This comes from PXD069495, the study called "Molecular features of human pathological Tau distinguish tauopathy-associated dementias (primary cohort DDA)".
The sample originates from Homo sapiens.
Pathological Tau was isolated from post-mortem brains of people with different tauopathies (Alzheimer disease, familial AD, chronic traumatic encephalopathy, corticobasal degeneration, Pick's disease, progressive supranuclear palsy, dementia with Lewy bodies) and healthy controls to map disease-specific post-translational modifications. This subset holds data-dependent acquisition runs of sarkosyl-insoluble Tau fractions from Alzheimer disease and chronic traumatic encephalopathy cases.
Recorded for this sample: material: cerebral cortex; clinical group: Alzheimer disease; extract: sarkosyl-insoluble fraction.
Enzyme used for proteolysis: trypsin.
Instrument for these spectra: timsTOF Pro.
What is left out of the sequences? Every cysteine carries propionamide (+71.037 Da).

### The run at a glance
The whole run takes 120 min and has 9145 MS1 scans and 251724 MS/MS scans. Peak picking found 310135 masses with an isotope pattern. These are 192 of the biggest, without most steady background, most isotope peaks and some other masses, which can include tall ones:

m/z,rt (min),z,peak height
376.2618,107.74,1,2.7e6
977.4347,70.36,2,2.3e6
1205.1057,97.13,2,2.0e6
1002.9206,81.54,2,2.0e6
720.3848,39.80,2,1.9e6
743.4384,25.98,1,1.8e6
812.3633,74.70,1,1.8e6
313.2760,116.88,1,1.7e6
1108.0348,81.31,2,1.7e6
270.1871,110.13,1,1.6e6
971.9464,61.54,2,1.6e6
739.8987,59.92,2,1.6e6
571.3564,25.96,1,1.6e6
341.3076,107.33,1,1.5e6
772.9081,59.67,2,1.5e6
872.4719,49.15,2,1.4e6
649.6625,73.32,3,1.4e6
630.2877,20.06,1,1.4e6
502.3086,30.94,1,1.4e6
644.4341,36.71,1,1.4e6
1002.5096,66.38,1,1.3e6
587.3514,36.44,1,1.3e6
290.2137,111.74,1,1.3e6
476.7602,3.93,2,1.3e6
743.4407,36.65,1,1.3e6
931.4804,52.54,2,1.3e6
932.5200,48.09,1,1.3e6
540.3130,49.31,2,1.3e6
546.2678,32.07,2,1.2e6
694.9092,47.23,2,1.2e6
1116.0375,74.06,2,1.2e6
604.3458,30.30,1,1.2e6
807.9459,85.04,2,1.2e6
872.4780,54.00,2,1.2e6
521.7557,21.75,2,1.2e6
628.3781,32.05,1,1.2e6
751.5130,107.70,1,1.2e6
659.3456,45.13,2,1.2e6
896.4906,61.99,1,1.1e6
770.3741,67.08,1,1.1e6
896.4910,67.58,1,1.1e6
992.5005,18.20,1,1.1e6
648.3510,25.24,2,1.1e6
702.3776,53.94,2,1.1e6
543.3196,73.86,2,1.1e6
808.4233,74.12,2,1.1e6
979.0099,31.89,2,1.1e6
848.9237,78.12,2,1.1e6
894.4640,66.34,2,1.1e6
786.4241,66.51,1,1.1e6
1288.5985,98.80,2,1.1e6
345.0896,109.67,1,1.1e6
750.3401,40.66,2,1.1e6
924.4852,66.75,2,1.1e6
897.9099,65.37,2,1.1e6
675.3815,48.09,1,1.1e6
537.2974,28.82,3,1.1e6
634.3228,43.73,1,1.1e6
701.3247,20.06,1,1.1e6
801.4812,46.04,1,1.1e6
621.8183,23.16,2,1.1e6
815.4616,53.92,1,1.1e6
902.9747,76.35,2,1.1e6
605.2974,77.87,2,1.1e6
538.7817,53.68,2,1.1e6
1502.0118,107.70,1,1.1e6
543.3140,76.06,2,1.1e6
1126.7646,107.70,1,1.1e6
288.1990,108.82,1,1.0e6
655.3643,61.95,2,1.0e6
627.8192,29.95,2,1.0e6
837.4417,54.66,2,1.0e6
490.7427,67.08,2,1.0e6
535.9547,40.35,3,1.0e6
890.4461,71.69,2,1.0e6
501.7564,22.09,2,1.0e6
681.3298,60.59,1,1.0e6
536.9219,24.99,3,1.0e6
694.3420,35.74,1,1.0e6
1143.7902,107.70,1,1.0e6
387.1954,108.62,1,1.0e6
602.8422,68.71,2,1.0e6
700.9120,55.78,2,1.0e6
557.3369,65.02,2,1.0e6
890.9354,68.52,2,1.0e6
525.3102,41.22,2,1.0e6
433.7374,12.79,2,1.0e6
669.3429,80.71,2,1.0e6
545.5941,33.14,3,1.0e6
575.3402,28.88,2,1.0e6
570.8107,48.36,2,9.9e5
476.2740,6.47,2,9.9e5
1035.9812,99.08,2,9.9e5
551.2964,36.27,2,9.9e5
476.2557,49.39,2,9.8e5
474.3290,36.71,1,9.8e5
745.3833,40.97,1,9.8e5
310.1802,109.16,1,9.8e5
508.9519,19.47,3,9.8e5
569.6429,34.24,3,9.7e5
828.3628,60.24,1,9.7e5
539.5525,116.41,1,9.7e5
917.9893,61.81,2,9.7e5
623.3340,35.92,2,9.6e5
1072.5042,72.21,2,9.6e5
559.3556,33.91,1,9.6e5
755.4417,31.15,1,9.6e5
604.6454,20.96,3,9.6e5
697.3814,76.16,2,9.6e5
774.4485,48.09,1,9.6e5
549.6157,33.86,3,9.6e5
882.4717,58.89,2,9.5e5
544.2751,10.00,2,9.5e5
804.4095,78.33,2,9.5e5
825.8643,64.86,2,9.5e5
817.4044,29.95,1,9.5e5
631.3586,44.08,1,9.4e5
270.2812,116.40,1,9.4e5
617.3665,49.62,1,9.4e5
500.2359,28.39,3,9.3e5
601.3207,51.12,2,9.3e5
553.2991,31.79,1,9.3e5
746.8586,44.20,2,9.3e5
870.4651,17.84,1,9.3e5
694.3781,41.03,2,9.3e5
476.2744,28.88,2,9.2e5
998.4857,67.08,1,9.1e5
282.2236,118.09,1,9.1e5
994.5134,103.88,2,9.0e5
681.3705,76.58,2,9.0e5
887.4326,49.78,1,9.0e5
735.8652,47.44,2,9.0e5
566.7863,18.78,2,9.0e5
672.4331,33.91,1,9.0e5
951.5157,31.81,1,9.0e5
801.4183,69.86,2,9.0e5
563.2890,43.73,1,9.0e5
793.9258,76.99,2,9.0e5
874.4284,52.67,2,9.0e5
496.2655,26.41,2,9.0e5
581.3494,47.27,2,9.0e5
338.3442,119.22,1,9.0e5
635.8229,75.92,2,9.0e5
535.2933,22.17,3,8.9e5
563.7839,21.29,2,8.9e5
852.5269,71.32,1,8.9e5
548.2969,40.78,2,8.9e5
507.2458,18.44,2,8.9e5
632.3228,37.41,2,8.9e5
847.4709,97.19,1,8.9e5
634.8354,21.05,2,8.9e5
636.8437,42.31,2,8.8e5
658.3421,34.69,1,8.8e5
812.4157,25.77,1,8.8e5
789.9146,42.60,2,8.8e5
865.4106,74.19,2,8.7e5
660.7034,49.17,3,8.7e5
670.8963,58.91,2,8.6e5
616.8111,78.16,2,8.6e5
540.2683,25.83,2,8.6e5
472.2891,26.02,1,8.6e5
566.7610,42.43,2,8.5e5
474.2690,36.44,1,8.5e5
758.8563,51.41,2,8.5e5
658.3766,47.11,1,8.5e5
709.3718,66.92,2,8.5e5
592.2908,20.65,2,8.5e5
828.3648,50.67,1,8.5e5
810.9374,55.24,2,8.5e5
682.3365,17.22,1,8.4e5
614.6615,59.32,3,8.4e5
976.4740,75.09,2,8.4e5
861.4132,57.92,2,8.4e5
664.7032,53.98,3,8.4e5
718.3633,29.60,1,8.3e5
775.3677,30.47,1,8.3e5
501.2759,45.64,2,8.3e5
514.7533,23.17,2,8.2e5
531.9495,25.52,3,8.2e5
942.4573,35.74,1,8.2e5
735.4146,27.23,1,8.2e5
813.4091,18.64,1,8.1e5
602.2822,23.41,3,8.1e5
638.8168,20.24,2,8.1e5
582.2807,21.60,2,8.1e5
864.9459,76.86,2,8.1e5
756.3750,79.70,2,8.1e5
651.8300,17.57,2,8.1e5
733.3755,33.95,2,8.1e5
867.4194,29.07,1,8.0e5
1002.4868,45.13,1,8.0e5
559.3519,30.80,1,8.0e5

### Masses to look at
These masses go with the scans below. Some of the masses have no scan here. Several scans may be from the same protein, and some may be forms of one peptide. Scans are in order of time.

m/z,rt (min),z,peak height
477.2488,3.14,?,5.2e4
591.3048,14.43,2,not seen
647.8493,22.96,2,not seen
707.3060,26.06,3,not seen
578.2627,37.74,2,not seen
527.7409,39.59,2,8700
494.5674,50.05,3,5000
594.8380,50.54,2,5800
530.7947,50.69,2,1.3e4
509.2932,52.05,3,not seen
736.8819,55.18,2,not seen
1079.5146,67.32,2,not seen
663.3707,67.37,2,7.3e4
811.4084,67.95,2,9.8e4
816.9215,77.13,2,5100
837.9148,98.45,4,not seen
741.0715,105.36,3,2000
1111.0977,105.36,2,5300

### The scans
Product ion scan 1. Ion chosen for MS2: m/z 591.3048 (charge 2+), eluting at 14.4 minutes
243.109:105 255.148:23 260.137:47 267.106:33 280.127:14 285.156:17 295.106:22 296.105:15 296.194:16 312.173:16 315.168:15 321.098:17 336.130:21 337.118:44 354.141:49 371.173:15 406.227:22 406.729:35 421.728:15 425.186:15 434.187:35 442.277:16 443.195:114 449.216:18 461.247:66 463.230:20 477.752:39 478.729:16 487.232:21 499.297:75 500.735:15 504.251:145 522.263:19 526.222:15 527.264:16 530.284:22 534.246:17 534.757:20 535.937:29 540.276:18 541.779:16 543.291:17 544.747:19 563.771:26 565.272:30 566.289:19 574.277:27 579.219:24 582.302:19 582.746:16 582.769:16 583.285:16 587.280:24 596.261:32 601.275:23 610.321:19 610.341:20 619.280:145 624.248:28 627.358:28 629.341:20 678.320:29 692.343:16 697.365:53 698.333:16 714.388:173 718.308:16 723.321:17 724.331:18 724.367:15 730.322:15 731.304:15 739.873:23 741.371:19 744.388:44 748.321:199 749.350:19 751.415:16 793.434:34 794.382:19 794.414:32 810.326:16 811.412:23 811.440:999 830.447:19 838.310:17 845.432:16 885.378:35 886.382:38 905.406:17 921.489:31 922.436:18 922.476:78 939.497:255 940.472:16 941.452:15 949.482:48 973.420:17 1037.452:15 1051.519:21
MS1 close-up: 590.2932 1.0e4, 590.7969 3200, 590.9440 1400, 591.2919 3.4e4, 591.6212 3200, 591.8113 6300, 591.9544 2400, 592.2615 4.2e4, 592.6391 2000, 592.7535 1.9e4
Rank 1: NQQPSQGLGPR, 0.99
Fragment matches: 811.440 (y8), 939.497 (y9), 714.388 (y7), 243.109 (b2), 922.476 (y9-NH3), 499.297 (y5), 461.247 (y9-H2O²⁺), 697.365 (y7-NH3), 354.141 (b3-NH3), 793.434 (y8-H2O), 794.414 (y8-NH3), 921.489 (y9-H2O), 627.358 (y6), 255.148 (y2-NH3), 406.227 (y8²⁺), 582.302 (precursor-H2O²⁺), 610.321 (y6-NH3), 540.276 (int. PSQGLG), 442.277 (y4), 371.173 (b3)

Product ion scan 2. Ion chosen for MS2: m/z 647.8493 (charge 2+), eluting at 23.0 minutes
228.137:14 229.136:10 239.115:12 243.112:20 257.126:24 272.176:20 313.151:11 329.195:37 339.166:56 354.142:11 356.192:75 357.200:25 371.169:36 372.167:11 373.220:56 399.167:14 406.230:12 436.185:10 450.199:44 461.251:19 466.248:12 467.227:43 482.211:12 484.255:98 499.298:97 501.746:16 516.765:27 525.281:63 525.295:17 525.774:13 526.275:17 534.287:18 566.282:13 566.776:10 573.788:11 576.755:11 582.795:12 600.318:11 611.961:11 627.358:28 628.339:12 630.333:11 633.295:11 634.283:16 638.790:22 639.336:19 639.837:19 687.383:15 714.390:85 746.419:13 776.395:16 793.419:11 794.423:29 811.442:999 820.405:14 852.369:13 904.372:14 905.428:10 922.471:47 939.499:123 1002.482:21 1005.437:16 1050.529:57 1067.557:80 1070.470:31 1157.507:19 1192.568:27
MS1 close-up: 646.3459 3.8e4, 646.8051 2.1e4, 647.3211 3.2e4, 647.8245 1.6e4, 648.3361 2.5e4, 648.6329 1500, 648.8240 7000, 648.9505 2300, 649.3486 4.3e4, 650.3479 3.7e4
Against scan 1, the neutral mass is about 113.09 Da heavier. Shared peaks include scan 1's y5, y6, y7, y8, y8²⁺ and y9. Shifted by that mass: that scan's b2 to 356.192 (b3 here), b3 to 484.255 (b4 here).
Rank 1: LNQQPSQGLGPR, 0.99
Fragment matches: 811.442 (y8), 939.499 (y9), 484.255 (b4), 499.298 (y5), 714.390 (y7), 1067.557 (y10), 356.192 (b3), 525.281 (y10-H2O²⁺), 1050.529 (y10-NH3), 339.166 (b3-NH3), 922.471 (y9-NH3), 467.227 (b4-NH3), 329.195 (y3), 371.169 (int. NQQ), 794.423 (y8-NH3), 627.358 (y6), 257.126 (int. QQ), 272.176 (y2), 639.837 (precursor-NH3²⁺ 13C), 639.336 (precursor-NH3²⁺), 461.251 (y9-H2O²⁺), 534.287 (y10²⁺), 526.275 (y10-NH3²⁺ 13C), 228.137 (b2), 525.774 (y10-NH3²⁺), 582.795 (y11-NH3²⁺), 466.248 (b4-H2O), 406.230 (y8²⁺), 793.419 (y8-H2O), 313.151 (int. QPS)

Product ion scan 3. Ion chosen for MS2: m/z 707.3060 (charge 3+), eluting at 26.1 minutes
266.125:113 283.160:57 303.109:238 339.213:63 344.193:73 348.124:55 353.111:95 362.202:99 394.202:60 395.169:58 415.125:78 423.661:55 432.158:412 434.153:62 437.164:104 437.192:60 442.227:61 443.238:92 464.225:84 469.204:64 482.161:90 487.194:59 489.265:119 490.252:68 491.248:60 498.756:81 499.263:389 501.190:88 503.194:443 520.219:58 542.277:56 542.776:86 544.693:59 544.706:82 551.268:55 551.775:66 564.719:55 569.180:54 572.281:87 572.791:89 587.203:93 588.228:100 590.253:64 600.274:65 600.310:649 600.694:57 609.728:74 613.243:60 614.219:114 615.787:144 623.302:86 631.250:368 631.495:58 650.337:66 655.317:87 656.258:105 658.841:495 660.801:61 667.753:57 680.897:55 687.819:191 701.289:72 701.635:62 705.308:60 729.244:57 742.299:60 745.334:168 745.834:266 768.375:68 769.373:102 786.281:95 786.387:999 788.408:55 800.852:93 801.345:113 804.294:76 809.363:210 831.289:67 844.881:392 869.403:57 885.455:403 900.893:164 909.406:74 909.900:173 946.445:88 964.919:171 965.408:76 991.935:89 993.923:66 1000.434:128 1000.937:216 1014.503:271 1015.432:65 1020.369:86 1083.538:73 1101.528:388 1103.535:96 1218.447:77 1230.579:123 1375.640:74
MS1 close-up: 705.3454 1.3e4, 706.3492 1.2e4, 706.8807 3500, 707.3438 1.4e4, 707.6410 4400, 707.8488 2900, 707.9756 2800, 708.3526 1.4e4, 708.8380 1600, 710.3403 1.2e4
Rank 1: CQEAQN[+0.9840]GSESEVWTHQSK, 0.99
Fragment matches: 786.387 (y6), 600.310 (y5), 503.194 (b4), 432.158 (b3), 885.455 (y7), 844.881 (y15²⁺), 499.263 (y4), 1101.528 (y9), 631.250 (b5), 1014.503 (y8), 745.834 (y13²⁺ 13C), 303.109 (b2), 809.363 (y14²⁺), 687.819 (y12²⁺), 964.919 (y17-NH3²⁺), 745.334 (y13²⁺), 900.893 (y16-NH3²⁺), 615.787 (y10²⁺), 1230.579 (y10), 614.219 (b5-NH3), 266.125 (int. HQ), 769.373 (y6-NH3), 362.202 (y3), 786.281 (b7-NH3), 800.852 (y14-NH3²⁺), 443.238 (y7²⁺), 498.756 (y8-H2O²⁺), 415.125 (b3-NH3), 909.406 (y16²⁺), 344.193 (y3-H2O), 1083.538 (y9-H2O), 701.289 (precursor-H2O³⁺), 768.375 (y6-H2O), 551.775 (y9²⁺ 13C), 701.635 (precursor-NH3³⁺), 613.243 (b5-H2O), 729.244 (b6-NH3), 551.268 (y9²⁺)

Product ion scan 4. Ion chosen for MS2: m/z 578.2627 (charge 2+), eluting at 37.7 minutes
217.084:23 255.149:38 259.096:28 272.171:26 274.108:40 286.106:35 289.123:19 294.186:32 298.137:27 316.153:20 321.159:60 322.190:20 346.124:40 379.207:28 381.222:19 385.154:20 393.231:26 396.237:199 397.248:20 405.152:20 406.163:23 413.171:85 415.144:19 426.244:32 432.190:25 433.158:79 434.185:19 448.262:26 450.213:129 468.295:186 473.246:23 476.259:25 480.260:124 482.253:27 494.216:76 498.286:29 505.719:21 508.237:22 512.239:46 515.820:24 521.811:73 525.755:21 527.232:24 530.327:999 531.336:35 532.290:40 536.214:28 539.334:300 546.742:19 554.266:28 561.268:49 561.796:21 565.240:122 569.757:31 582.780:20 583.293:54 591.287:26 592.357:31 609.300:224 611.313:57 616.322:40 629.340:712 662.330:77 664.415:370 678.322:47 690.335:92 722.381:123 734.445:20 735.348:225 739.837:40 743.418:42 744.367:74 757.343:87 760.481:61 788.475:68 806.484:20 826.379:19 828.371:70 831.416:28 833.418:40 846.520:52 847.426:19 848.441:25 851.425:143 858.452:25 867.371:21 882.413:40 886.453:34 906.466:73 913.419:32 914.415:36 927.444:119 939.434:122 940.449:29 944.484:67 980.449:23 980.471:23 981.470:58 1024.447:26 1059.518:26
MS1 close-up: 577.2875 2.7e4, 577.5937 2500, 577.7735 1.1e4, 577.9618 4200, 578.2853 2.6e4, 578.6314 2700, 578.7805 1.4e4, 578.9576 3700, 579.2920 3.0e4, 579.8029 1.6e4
Rank 1: TDGFGIDTCR, 0.90
Fragment matches: 735.348 (y6), 450.213 (y3), 939.434 (y8), 565.240 (y4), 678.322 (y5), 882.413 (y7), 274.108 (b3), 591.287 (b6), 217.084 (b2)
Further peaks fit a co-eluting peptide: SSEEIESAFR (2+, m/z 577.77): 322.190 (y2), 433.158 (b4), 480.260 (y4), 609.300 (y5), 722.381 (y6), 851.425 (y7), 980.471 (y8)

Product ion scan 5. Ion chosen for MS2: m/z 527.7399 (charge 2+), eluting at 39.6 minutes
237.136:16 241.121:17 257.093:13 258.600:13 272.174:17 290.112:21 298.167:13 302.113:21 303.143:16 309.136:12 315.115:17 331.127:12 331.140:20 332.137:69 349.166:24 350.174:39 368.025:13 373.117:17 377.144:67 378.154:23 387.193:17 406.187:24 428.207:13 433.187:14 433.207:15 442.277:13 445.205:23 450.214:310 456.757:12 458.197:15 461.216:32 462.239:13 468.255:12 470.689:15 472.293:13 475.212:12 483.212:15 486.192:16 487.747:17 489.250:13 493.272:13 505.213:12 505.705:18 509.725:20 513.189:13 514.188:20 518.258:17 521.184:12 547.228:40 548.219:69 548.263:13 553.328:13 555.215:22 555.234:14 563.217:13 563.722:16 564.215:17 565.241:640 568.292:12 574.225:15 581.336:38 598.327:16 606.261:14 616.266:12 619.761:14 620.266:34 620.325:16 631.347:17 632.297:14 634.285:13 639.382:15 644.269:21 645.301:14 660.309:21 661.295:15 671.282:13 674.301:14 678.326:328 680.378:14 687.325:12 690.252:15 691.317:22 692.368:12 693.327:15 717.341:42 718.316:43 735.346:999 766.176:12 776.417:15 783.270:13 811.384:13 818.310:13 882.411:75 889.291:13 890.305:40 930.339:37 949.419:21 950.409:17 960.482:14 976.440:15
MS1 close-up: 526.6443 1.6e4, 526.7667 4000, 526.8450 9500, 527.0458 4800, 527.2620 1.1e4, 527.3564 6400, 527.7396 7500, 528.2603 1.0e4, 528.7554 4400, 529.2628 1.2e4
Compared with scan 4, the neutral mass is about 101.05 Da lighter. Shared peaks include scan 4's y3, y4, y5, y6 and y7.
Rank 1: DGFGIDTCR, 0.99
Fragment matches: 735.346 (y6), 565.241 (y4), 678.326 (y5), 450.214 (y3), 882.411 (y7), 332.137 (y2-NH3), 548.219 (y4-NH3), 377.144 (b4), 718.316 (y6-NH3), 717.341 (y6-H2O), 547.228 (y4-H2O), 461.216 (y8-H2O²⁺), 349.166 (y2), 660.309 (y5-H2O), 302.113 (b3-H2O), 661.295 (y5-NH3), 433.207 (int. FGID), 433.187 (y3-NH3)

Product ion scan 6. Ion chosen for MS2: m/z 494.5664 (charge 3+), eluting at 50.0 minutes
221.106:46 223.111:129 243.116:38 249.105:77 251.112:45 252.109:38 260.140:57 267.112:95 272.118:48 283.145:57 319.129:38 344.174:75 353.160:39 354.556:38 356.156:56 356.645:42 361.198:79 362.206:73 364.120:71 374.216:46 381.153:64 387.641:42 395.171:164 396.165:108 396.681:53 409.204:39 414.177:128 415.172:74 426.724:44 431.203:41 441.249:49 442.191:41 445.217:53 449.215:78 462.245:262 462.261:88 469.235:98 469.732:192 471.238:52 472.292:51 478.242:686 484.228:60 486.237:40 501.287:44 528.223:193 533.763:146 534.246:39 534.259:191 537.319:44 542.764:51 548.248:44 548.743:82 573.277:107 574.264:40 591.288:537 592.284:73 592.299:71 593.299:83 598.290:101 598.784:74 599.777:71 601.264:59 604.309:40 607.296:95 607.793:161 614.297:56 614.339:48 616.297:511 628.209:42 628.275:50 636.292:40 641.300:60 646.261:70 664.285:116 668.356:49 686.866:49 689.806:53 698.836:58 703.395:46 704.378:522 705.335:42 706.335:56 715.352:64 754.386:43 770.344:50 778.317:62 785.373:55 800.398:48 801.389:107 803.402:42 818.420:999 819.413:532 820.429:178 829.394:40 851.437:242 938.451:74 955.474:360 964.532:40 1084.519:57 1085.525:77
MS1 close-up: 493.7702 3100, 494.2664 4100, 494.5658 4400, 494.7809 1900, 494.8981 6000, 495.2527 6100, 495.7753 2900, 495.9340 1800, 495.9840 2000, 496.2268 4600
Rank 1: SYFEHNLETWR, 0.99
Fragment matches: 818.420 (y6), 478.242 (y7²⁺), 591.288 (y4), 704.378 (y5), 616.297 (y9²⁺), 955.474 (y7), 462.245 (y3), 528.223 (int. FEHN), 469.732 (y7-NH3²⁺), 607.793 (y9-NH3²⁺), 533.763 (y8-H2O²⁺), 223.111 (a2), 414.177 (int. FEH), 664.285 (b5), 396.165 (int. FEH-H2O), 573.277 (y4-H2O), 801.389 (y6-NH3), 469.235 (y7-H2O²⁺), 607.296 (y9-H2O²⁺), 361.198 (y2), 1085.525 (y8 13C), 344.174 (y2-NH3), 938.451 (y7-NH3), 646.261 (b5-H2O), 381.153 (b6-NH3²⁺), 778.317 (b6), 1084.519 (y8), 445.217 (y3-NH3), 542.764 (y8²⁺), 800.398 (y6-H2O), 574.264 (y4-NH3), 534.246 (y8-NH3²⁺), 252.109 (int. HN)

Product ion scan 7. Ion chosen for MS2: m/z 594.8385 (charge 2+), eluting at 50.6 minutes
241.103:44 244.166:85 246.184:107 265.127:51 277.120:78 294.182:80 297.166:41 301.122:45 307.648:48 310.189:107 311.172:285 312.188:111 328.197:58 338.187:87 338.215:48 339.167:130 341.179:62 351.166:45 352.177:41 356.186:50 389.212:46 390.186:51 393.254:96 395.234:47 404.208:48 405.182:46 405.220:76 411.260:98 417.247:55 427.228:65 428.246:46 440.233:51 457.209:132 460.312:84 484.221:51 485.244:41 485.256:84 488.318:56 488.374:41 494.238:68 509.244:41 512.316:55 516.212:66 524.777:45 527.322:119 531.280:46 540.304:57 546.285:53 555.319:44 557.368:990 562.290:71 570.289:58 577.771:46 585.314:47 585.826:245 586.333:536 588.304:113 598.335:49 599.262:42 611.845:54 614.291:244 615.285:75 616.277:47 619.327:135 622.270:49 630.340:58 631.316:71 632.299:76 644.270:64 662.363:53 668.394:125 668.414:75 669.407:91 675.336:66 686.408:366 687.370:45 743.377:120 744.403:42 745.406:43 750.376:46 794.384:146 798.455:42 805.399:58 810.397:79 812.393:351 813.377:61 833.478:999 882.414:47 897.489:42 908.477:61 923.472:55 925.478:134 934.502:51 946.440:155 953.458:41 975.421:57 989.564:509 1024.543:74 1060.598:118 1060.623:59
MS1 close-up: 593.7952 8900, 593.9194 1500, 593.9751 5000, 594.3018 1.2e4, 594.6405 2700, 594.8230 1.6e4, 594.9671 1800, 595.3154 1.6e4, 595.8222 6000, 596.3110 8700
Rank 1: QAGVFEPTIVK, 0.99
Fragment matches: 833.478 (y7), 557.368 (y5), 989.564 (y9), 686.408 (y6), 812.393 (b8-H2O), 585.826 (precursor-H2O²⁺), 614.291 (b6-H2O), 925.478 (b9-H2O), 339.167 (b4-NH3), 668.394 (y6-H2O), 1060.598 (y10), 246.184 (y2), 411.260 (int. PTIV), 338.187 (b4-H2O), 460.312 (y4), 485.256 (b5-H2O), 277.120 (int. FE), 632.299 (b6), 615.285 (b6-NH3), 1024.543 (b10-H2O), 813.377 (b8-NH3), 328.197 (a4), 417.247 (y7²⁺), 356.186 (b4)

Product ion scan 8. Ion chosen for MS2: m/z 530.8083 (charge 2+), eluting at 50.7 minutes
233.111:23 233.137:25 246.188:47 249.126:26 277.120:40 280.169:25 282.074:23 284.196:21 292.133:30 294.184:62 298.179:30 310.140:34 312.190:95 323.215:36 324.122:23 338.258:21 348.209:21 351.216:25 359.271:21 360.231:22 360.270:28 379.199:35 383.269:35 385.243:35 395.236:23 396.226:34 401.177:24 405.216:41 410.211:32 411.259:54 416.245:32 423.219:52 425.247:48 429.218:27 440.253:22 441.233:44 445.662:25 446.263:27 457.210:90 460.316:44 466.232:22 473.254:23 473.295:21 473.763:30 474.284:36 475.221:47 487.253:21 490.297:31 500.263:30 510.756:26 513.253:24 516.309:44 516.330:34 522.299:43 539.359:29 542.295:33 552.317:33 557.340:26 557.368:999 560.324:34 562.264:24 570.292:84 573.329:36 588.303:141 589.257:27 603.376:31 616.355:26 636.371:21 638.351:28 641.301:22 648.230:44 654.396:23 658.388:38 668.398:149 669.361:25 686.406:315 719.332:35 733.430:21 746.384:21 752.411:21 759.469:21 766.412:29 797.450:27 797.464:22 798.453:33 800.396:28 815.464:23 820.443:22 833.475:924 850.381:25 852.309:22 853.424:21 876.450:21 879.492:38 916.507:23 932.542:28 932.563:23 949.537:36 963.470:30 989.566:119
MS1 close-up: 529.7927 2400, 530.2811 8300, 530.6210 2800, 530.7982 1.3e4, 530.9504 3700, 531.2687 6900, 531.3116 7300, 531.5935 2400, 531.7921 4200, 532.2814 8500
Compared with scan 7, the neutral mass is about 128.06 Da lighter. Shared peaks include scan 7's y4, y5, y6, y7 and y9. Shifted by that mass: that scan's y10 to 932.542 (y8 here).
Rank 1: AGVFEPTIVK, 0.99
Fragment matches: 557.368 (y5), 833.475 (y7), 686.406 (y6), 668.398 (y6-H2O), 989.566 (y9), 312.190 (int. PTI), 411.259 (int. PTIV), 475.221 (int. FEPT), 441.233 (int. EPTI), 460.316 (y4), 522.299 (precursor-NH3²⁺), 277.120 (int. FE), 539.359 (y5-H2O), 932.542 (y8), 249.126 (int. FE-CO), 815.464 (y7-H2O), 359.271 (y3)

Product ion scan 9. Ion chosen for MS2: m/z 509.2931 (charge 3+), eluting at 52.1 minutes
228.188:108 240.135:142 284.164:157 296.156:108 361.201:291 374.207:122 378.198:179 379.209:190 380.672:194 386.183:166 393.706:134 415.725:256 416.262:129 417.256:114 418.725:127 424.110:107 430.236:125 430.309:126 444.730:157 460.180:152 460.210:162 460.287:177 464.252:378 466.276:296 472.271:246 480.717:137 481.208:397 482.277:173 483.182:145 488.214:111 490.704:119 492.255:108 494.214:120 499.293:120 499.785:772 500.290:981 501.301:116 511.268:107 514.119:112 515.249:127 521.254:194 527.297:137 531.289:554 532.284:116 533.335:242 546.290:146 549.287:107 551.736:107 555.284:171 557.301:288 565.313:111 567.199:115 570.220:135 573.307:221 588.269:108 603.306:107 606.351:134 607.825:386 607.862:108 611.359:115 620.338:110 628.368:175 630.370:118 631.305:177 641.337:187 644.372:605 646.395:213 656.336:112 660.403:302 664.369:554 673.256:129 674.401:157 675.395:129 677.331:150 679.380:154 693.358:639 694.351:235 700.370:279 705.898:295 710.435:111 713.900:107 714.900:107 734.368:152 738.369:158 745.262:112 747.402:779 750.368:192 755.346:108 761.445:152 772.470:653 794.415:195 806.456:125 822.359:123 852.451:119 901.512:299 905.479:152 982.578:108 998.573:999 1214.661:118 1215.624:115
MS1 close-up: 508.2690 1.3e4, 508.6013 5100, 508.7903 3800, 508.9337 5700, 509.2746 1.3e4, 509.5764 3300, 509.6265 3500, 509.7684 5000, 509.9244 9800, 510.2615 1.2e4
Rank 1: VVITDPEKLDQIR, 0.99
Fragment matches: 998.573 (y8), 499.785 (y8²⁺), 772.470 (y6), 644.372 (y5), 531.289 (y4), 664.369 (y11²⁺), 607.825 (y10²⁺), 901.512 (y7), 557.301 (y9²⁺), 416.262 (y3), 713.900 (y12²⁺)

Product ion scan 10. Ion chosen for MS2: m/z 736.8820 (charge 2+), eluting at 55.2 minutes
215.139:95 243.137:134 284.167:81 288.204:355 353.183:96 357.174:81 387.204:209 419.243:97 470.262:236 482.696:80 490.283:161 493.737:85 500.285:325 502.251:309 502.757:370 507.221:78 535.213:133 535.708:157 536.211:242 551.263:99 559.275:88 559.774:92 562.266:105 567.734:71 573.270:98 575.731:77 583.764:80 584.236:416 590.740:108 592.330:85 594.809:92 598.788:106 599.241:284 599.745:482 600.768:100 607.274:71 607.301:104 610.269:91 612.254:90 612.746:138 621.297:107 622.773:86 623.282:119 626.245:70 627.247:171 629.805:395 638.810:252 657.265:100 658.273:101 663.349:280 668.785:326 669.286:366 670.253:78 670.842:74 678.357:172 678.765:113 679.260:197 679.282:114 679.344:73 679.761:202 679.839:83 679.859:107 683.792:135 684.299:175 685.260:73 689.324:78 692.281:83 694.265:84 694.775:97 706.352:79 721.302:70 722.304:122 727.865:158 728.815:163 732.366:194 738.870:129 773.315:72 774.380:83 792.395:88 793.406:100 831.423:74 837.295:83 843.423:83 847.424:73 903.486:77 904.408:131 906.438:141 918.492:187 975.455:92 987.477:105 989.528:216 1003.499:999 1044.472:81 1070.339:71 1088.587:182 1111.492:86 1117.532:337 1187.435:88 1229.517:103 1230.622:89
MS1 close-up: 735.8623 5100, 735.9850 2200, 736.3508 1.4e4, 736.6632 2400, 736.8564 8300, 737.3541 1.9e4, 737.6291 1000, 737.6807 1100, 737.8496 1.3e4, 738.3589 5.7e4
Rank 1: LELNPNNSTAMLR, 0.99
Fragment matches: 1003.499 (y9), 502.757 (y9²⁺ 13C), 288.204 (y2), 1117.532 (y10), 502.251 (y9²⁺), 663.349 (b6-H2O), 470.262 (b4), 678.357 (y6), 490.283 (y4), 727.865 (precursor-H2O²⁺), 906.438 (y8), 243.137 (b2), 607.301 (y11-NH3²⁺), 419.243 (y3), 215.139 (a2), 559.774 (y10²⁺ 13C), 1230.622 (y11), 792.395 (y7), 559.275 (y10²⁺), 493.737 (y9-NH3²⁺), 774.380 (y7-H2O), 357.174 (int. ELN)

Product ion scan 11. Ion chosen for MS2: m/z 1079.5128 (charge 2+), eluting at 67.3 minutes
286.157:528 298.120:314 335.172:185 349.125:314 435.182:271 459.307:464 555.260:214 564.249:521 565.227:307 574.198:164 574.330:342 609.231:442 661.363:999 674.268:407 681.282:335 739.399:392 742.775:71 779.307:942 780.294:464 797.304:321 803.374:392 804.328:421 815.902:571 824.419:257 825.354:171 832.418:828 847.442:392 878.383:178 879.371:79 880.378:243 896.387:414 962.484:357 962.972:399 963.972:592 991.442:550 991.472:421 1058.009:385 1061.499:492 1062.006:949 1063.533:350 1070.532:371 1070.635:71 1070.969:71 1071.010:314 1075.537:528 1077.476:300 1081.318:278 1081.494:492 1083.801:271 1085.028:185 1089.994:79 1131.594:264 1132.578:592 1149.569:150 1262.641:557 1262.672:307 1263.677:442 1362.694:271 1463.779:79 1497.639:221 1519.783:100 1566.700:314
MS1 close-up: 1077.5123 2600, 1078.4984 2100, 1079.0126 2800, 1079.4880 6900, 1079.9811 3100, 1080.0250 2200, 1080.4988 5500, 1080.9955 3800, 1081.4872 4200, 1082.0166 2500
Rank 1: SFMESGGTVLSTNWSDVGKR, 0.90
Fragment matches: 661.363 (y6), 779.307 (b8-H2O), 832.418 (y16²⁺), 1262.641 (y11), 991.442 (b10-H2O), 459.307 (y4), 896.387 (b9), 847.442 (y7), 574.330 (y5), 797.304 (b8), 1071.010 (precursor-NH3²⁺), 1566.700 (b15-H2O), 1497.639 (b14), 878.383 (b9-H2O), 1149.569 (y10), 1519.783 (y14)

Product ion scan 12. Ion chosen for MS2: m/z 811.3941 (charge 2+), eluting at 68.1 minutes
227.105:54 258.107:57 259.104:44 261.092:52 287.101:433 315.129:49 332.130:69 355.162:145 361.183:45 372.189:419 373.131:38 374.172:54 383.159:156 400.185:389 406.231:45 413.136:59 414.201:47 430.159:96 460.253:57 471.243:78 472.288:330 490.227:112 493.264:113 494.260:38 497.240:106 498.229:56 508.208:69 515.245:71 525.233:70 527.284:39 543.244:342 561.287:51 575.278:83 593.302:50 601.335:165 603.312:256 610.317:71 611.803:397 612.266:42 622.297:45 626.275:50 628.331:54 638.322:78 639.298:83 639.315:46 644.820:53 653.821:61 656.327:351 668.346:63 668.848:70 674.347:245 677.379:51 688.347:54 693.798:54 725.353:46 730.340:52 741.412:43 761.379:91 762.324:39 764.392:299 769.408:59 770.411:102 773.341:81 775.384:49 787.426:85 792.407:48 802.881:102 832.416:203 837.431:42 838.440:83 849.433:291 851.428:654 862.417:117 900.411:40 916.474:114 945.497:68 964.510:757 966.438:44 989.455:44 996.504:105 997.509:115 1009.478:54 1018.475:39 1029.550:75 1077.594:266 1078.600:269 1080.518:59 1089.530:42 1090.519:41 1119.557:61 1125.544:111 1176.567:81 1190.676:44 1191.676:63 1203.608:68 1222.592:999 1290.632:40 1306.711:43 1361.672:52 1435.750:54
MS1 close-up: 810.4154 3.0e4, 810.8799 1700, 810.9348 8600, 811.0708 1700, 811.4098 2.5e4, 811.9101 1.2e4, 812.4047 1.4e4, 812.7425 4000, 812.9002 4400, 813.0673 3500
Rank 1: MEASCLELALEGER, 0.90
Fragment matches: 656.327 (y6-H2O), 603.312 (y5), 674.347 (y6), 916.474 (y8), 490.227 (y4), 802.881 (precursor-NH3²⁺), 770.411 (y7-NH3), 787.426 (y7), 1029.550 (y9), 332.130 (b3), 1203.608 (y10), 769.408 (y7-H2O), 261.092 (b2), 1361.672 (y12), 593.302 (y10-H2O²⁺), 361.183 (y3), 1290.632 (y11)
Further peaks fit a co-eluting peptide: GQEDLILSYEPVTR (2+, m/z 810.42): 315.129 (b3), 430.159 (b4), 472.288 (y4), 543.244 (b5), 601.335 (y5), 764.392 (y6), 851.428 (y7), 964.510 (y8), 1077.594 (y9), 1190.676 (y10)

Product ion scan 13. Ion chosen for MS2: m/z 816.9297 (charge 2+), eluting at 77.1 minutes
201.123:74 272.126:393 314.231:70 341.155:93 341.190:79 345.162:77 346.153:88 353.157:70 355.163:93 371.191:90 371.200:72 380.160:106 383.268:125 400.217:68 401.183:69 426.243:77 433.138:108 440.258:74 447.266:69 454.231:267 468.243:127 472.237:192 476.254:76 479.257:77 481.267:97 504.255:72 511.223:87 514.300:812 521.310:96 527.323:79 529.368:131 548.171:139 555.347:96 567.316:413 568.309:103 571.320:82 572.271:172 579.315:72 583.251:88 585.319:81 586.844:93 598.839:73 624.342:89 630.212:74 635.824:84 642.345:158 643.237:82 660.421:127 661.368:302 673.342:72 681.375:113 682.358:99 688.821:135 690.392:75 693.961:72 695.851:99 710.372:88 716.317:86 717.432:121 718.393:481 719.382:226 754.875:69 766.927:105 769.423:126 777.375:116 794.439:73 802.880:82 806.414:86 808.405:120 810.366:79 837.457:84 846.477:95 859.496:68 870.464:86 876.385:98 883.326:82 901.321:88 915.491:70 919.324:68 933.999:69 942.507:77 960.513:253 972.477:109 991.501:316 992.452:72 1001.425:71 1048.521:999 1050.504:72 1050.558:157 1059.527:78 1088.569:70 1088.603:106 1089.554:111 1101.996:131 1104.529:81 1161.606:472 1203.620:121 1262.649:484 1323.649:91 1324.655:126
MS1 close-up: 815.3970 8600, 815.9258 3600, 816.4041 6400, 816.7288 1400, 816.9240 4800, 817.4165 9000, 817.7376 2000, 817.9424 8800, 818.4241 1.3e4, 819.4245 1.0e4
Rank 1: DGVVTIGCVGFPNVGK, 0.99
Fragment matches: 1048.521 (y10), 514.300 (y5), 1262.649 (y12), 718.393 (y7), 1161.606 (y11), 567.316 (b6-H2O), 272.126 (b3), 991.501 (y9), 661.368 (y6), 454.231 (b5-H2O), 472.237 (b5), 642.345 (b7), 808.405 (precursor-NH3²⁺), 681.375 (y13²⁺), 972.477 (b10), 371.191 (b4), 624.342 (b7-H2O), 585.319 (b6), 201.123 (int. VT), 400.217 (y4-NH3)

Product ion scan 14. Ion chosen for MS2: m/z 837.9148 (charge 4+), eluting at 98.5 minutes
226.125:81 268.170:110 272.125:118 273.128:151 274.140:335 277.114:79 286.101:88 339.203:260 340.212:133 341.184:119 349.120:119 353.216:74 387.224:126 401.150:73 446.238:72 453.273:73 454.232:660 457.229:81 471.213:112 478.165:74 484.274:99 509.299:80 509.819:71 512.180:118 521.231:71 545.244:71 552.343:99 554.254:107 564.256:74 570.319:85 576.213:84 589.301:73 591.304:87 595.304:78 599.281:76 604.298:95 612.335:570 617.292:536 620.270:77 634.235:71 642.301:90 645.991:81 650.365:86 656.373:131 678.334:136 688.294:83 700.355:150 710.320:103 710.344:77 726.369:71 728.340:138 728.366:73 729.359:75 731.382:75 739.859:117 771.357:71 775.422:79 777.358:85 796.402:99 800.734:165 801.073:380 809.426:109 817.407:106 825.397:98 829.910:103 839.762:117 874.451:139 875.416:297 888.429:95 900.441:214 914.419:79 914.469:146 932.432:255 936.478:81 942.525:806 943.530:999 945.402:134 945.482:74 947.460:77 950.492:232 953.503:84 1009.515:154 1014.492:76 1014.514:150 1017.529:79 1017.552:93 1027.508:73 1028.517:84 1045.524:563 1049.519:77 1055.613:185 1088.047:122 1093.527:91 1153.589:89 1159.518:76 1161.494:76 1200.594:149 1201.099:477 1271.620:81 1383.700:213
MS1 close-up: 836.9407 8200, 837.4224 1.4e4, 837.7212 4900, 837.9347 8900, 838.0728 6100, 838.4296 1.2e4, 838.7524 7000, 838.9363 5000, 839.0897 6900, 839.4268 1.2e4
Rank 1: SGTICSSELPGAFEAAGFHLNEHLYNMIIR, 0.60
Fragment matches: 801.073 (y21³⁺ 13C), 800.734 (y21³⁺), 1014.514 (y17²⁺), 1200.594 (y21²⁺), 914.469 (y15²⁺), 1088.047 (y18²⁺), 341.184 (b4-H2O), 809.426 (y6), 620.270 (b6)

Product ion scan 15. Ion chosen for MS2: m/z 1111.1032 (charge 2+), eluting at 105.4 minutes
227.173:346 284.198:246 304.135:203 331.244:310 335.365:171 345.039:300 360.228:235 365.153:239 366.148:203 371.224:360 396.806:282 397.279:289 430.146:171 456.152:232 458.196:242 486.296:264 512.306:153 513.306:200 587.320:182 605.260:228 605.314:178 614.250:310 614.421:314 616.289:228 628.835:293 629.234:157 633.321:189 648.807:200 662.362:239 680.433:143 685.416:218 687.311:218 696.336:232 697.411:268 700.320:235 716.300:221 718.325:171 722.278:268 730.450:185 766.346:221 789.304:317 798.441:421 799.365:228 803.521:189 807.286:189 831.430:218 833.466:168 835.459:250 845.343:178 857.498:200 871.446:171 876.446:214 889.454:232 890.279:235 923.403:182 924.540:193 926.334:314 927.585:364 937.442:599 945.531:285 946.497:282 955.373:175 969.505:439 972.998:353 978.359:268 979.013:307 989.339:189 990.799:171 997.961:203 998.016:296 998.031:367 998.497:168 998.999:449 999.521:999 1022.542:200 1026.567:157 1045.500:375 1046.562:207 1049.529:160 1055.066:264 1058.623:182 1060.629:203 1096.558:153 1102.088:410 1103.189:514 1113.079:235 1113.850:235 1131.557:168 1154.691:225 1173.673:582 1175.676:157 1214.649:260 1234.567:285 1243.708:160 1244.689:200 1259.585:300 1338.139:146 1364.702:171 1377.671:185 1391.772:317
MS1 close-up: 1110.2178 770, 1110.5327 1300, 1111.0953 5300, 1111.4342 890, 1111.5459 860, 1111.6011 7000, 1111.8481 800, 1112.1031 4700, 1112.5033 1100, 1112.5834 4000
Rank 1: IIGIN[+0.9840]GDFFANMVVDAVLAIK, 0.60; or IIGINGDFFAN[+0.9840]MVVDAVLAIK, 0.05
The peaks do not settle the modification site.
Fragment matches (top candidate): 969.505 (y18²⁺), 1102.088 (precursor-H2O²⁺), 927.585 (y9), 227.173 (b2), 614.421 (y6), 998.016 (y19²⁺), 397.279 (b4), 284.198 (b3), 831.430 (b8), 1058.623 (y10), 1049.529 (b10), 1243.708 (y12), 512.306 (b5)

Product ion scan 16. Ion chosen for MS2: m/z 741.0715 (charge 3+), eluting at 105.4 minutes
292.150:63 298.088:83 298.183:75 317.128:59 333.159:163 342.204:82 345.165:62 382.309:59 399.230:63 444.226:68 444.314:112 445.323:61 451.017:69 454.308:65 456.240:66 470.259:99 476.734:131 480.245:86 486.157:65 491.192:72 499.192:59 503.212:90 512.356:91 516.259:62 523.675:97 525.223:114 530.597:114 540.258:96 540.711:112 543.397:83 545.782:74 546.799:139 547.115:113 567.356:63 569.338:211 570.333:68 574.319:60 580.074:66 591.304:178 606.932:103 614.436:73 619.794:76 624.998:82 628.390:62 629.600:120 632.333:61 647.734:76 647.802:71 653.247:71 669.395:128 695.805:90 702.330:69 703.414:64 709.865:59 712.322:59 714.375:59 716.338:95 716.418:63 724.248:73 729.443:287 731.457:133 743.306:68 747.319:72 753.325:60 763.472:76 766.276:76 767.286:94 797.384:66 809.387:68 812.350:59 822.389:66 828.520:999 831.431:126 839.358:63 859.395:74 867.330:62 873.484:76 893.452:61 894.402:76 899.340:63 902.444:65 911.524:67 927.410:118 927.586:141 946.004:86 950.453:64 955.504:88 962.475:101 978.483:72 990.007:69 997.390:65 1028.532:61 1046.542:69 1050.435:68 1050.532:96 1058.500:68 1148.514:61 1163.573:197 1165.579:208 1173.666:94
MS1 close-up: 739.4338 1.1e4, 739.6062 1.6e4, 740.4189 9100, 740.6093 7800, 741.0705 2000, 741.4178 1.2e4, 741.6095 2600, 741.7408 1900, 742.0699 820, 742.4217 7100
Rank 1: IIGIN[+0.9840]GDFFANMVVDAVLAIK, 0.85
Fragment matches: 828.520 (y8), 729.443 (y7), 569.338 (b6), 1163.573 (b11), 333.159 (int. FAN), 927.586 (y9), 831.431 (b8), 444.314 (y4), 543.397 (y5), 614.436 (y6), 978.483 (b9), 444.226 (int. NMVV), 317.128 (int. ANM)

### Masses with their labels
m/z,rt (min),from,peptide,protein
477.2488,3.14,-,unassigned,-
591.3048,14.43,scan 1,NQQPSQGLGPR,GNL1
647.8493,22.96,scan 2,LNQQPSQGLGPR,GNL1
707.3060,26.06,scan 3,CQEAQN[+0.9840]GSESEVWTHQSK,SUGT1
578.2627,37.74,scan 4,TDGFGIDTCR,CAPNS1
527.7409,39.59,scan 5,DGFGIDTCR,CAPNS1
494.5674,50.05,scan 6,SYFEHNLETWR,GNL1
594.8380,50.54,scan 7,QAGVFEPTIVK,TCP1
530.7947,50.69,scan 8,AGVFEPTIVK,TCP1
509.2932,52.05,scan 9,VVITDPEKLDQIR,TCP1
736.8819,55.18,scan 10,LELNPNNSTAMLR,SUGT1
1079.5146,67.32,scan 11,SFMESGGTVLSTNWSDVGKR,SUGT1
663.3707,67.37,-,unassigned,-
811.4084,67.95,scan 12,MEASCLELALEGER,GPSM1 (or a close relative)
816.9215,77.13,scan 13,DGVVTIGCVGFPNVGK,GNL1
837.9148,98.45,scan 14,SGTICSSELPGAFEAAGFHLNEHLYNMIIR (uncertain),"CAPNS1, if the peptide is right"
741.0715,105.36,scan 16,IIGIN[+0.9840]GDFFANMVVDAVLAIK,TCP1
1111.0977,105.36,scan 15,IIGIN[+0.9840]GDFFANMVVDAVLAIK (uncertain),"TCP1, if the peptide is right"

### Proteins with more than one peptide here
- Scans 1, 2, 6 and 13: 4 peptides of Guanine nucleotide-binding protein-like 1 (GNL1, P36915). These scans cover residues 63-74, 169-179 and 358-373 of its 607 residues.
- Scans 3, 10 and 11: 3 peptides of Protein SGT1 homolog (SUGT1, Q9Y2Z0). These scans cover residues 72-84, 154-171 and 331-350 of its 365 residues.
- Scans 4 and 5: 2 peptides of Calpain small subunit 1 (CAPNS1, P04632). These scans cover residues 136-145 of its 268 residues. Scan 14 may belong here too.
- Scans 7, 8, 9 and 16: 4 peptides of T-complex protein 1 subunit alpha (TCP1, P17987). These scans cover residues 160-180, 252-264 and 500-510 of its 556 residues. Scan 15 may belong here too.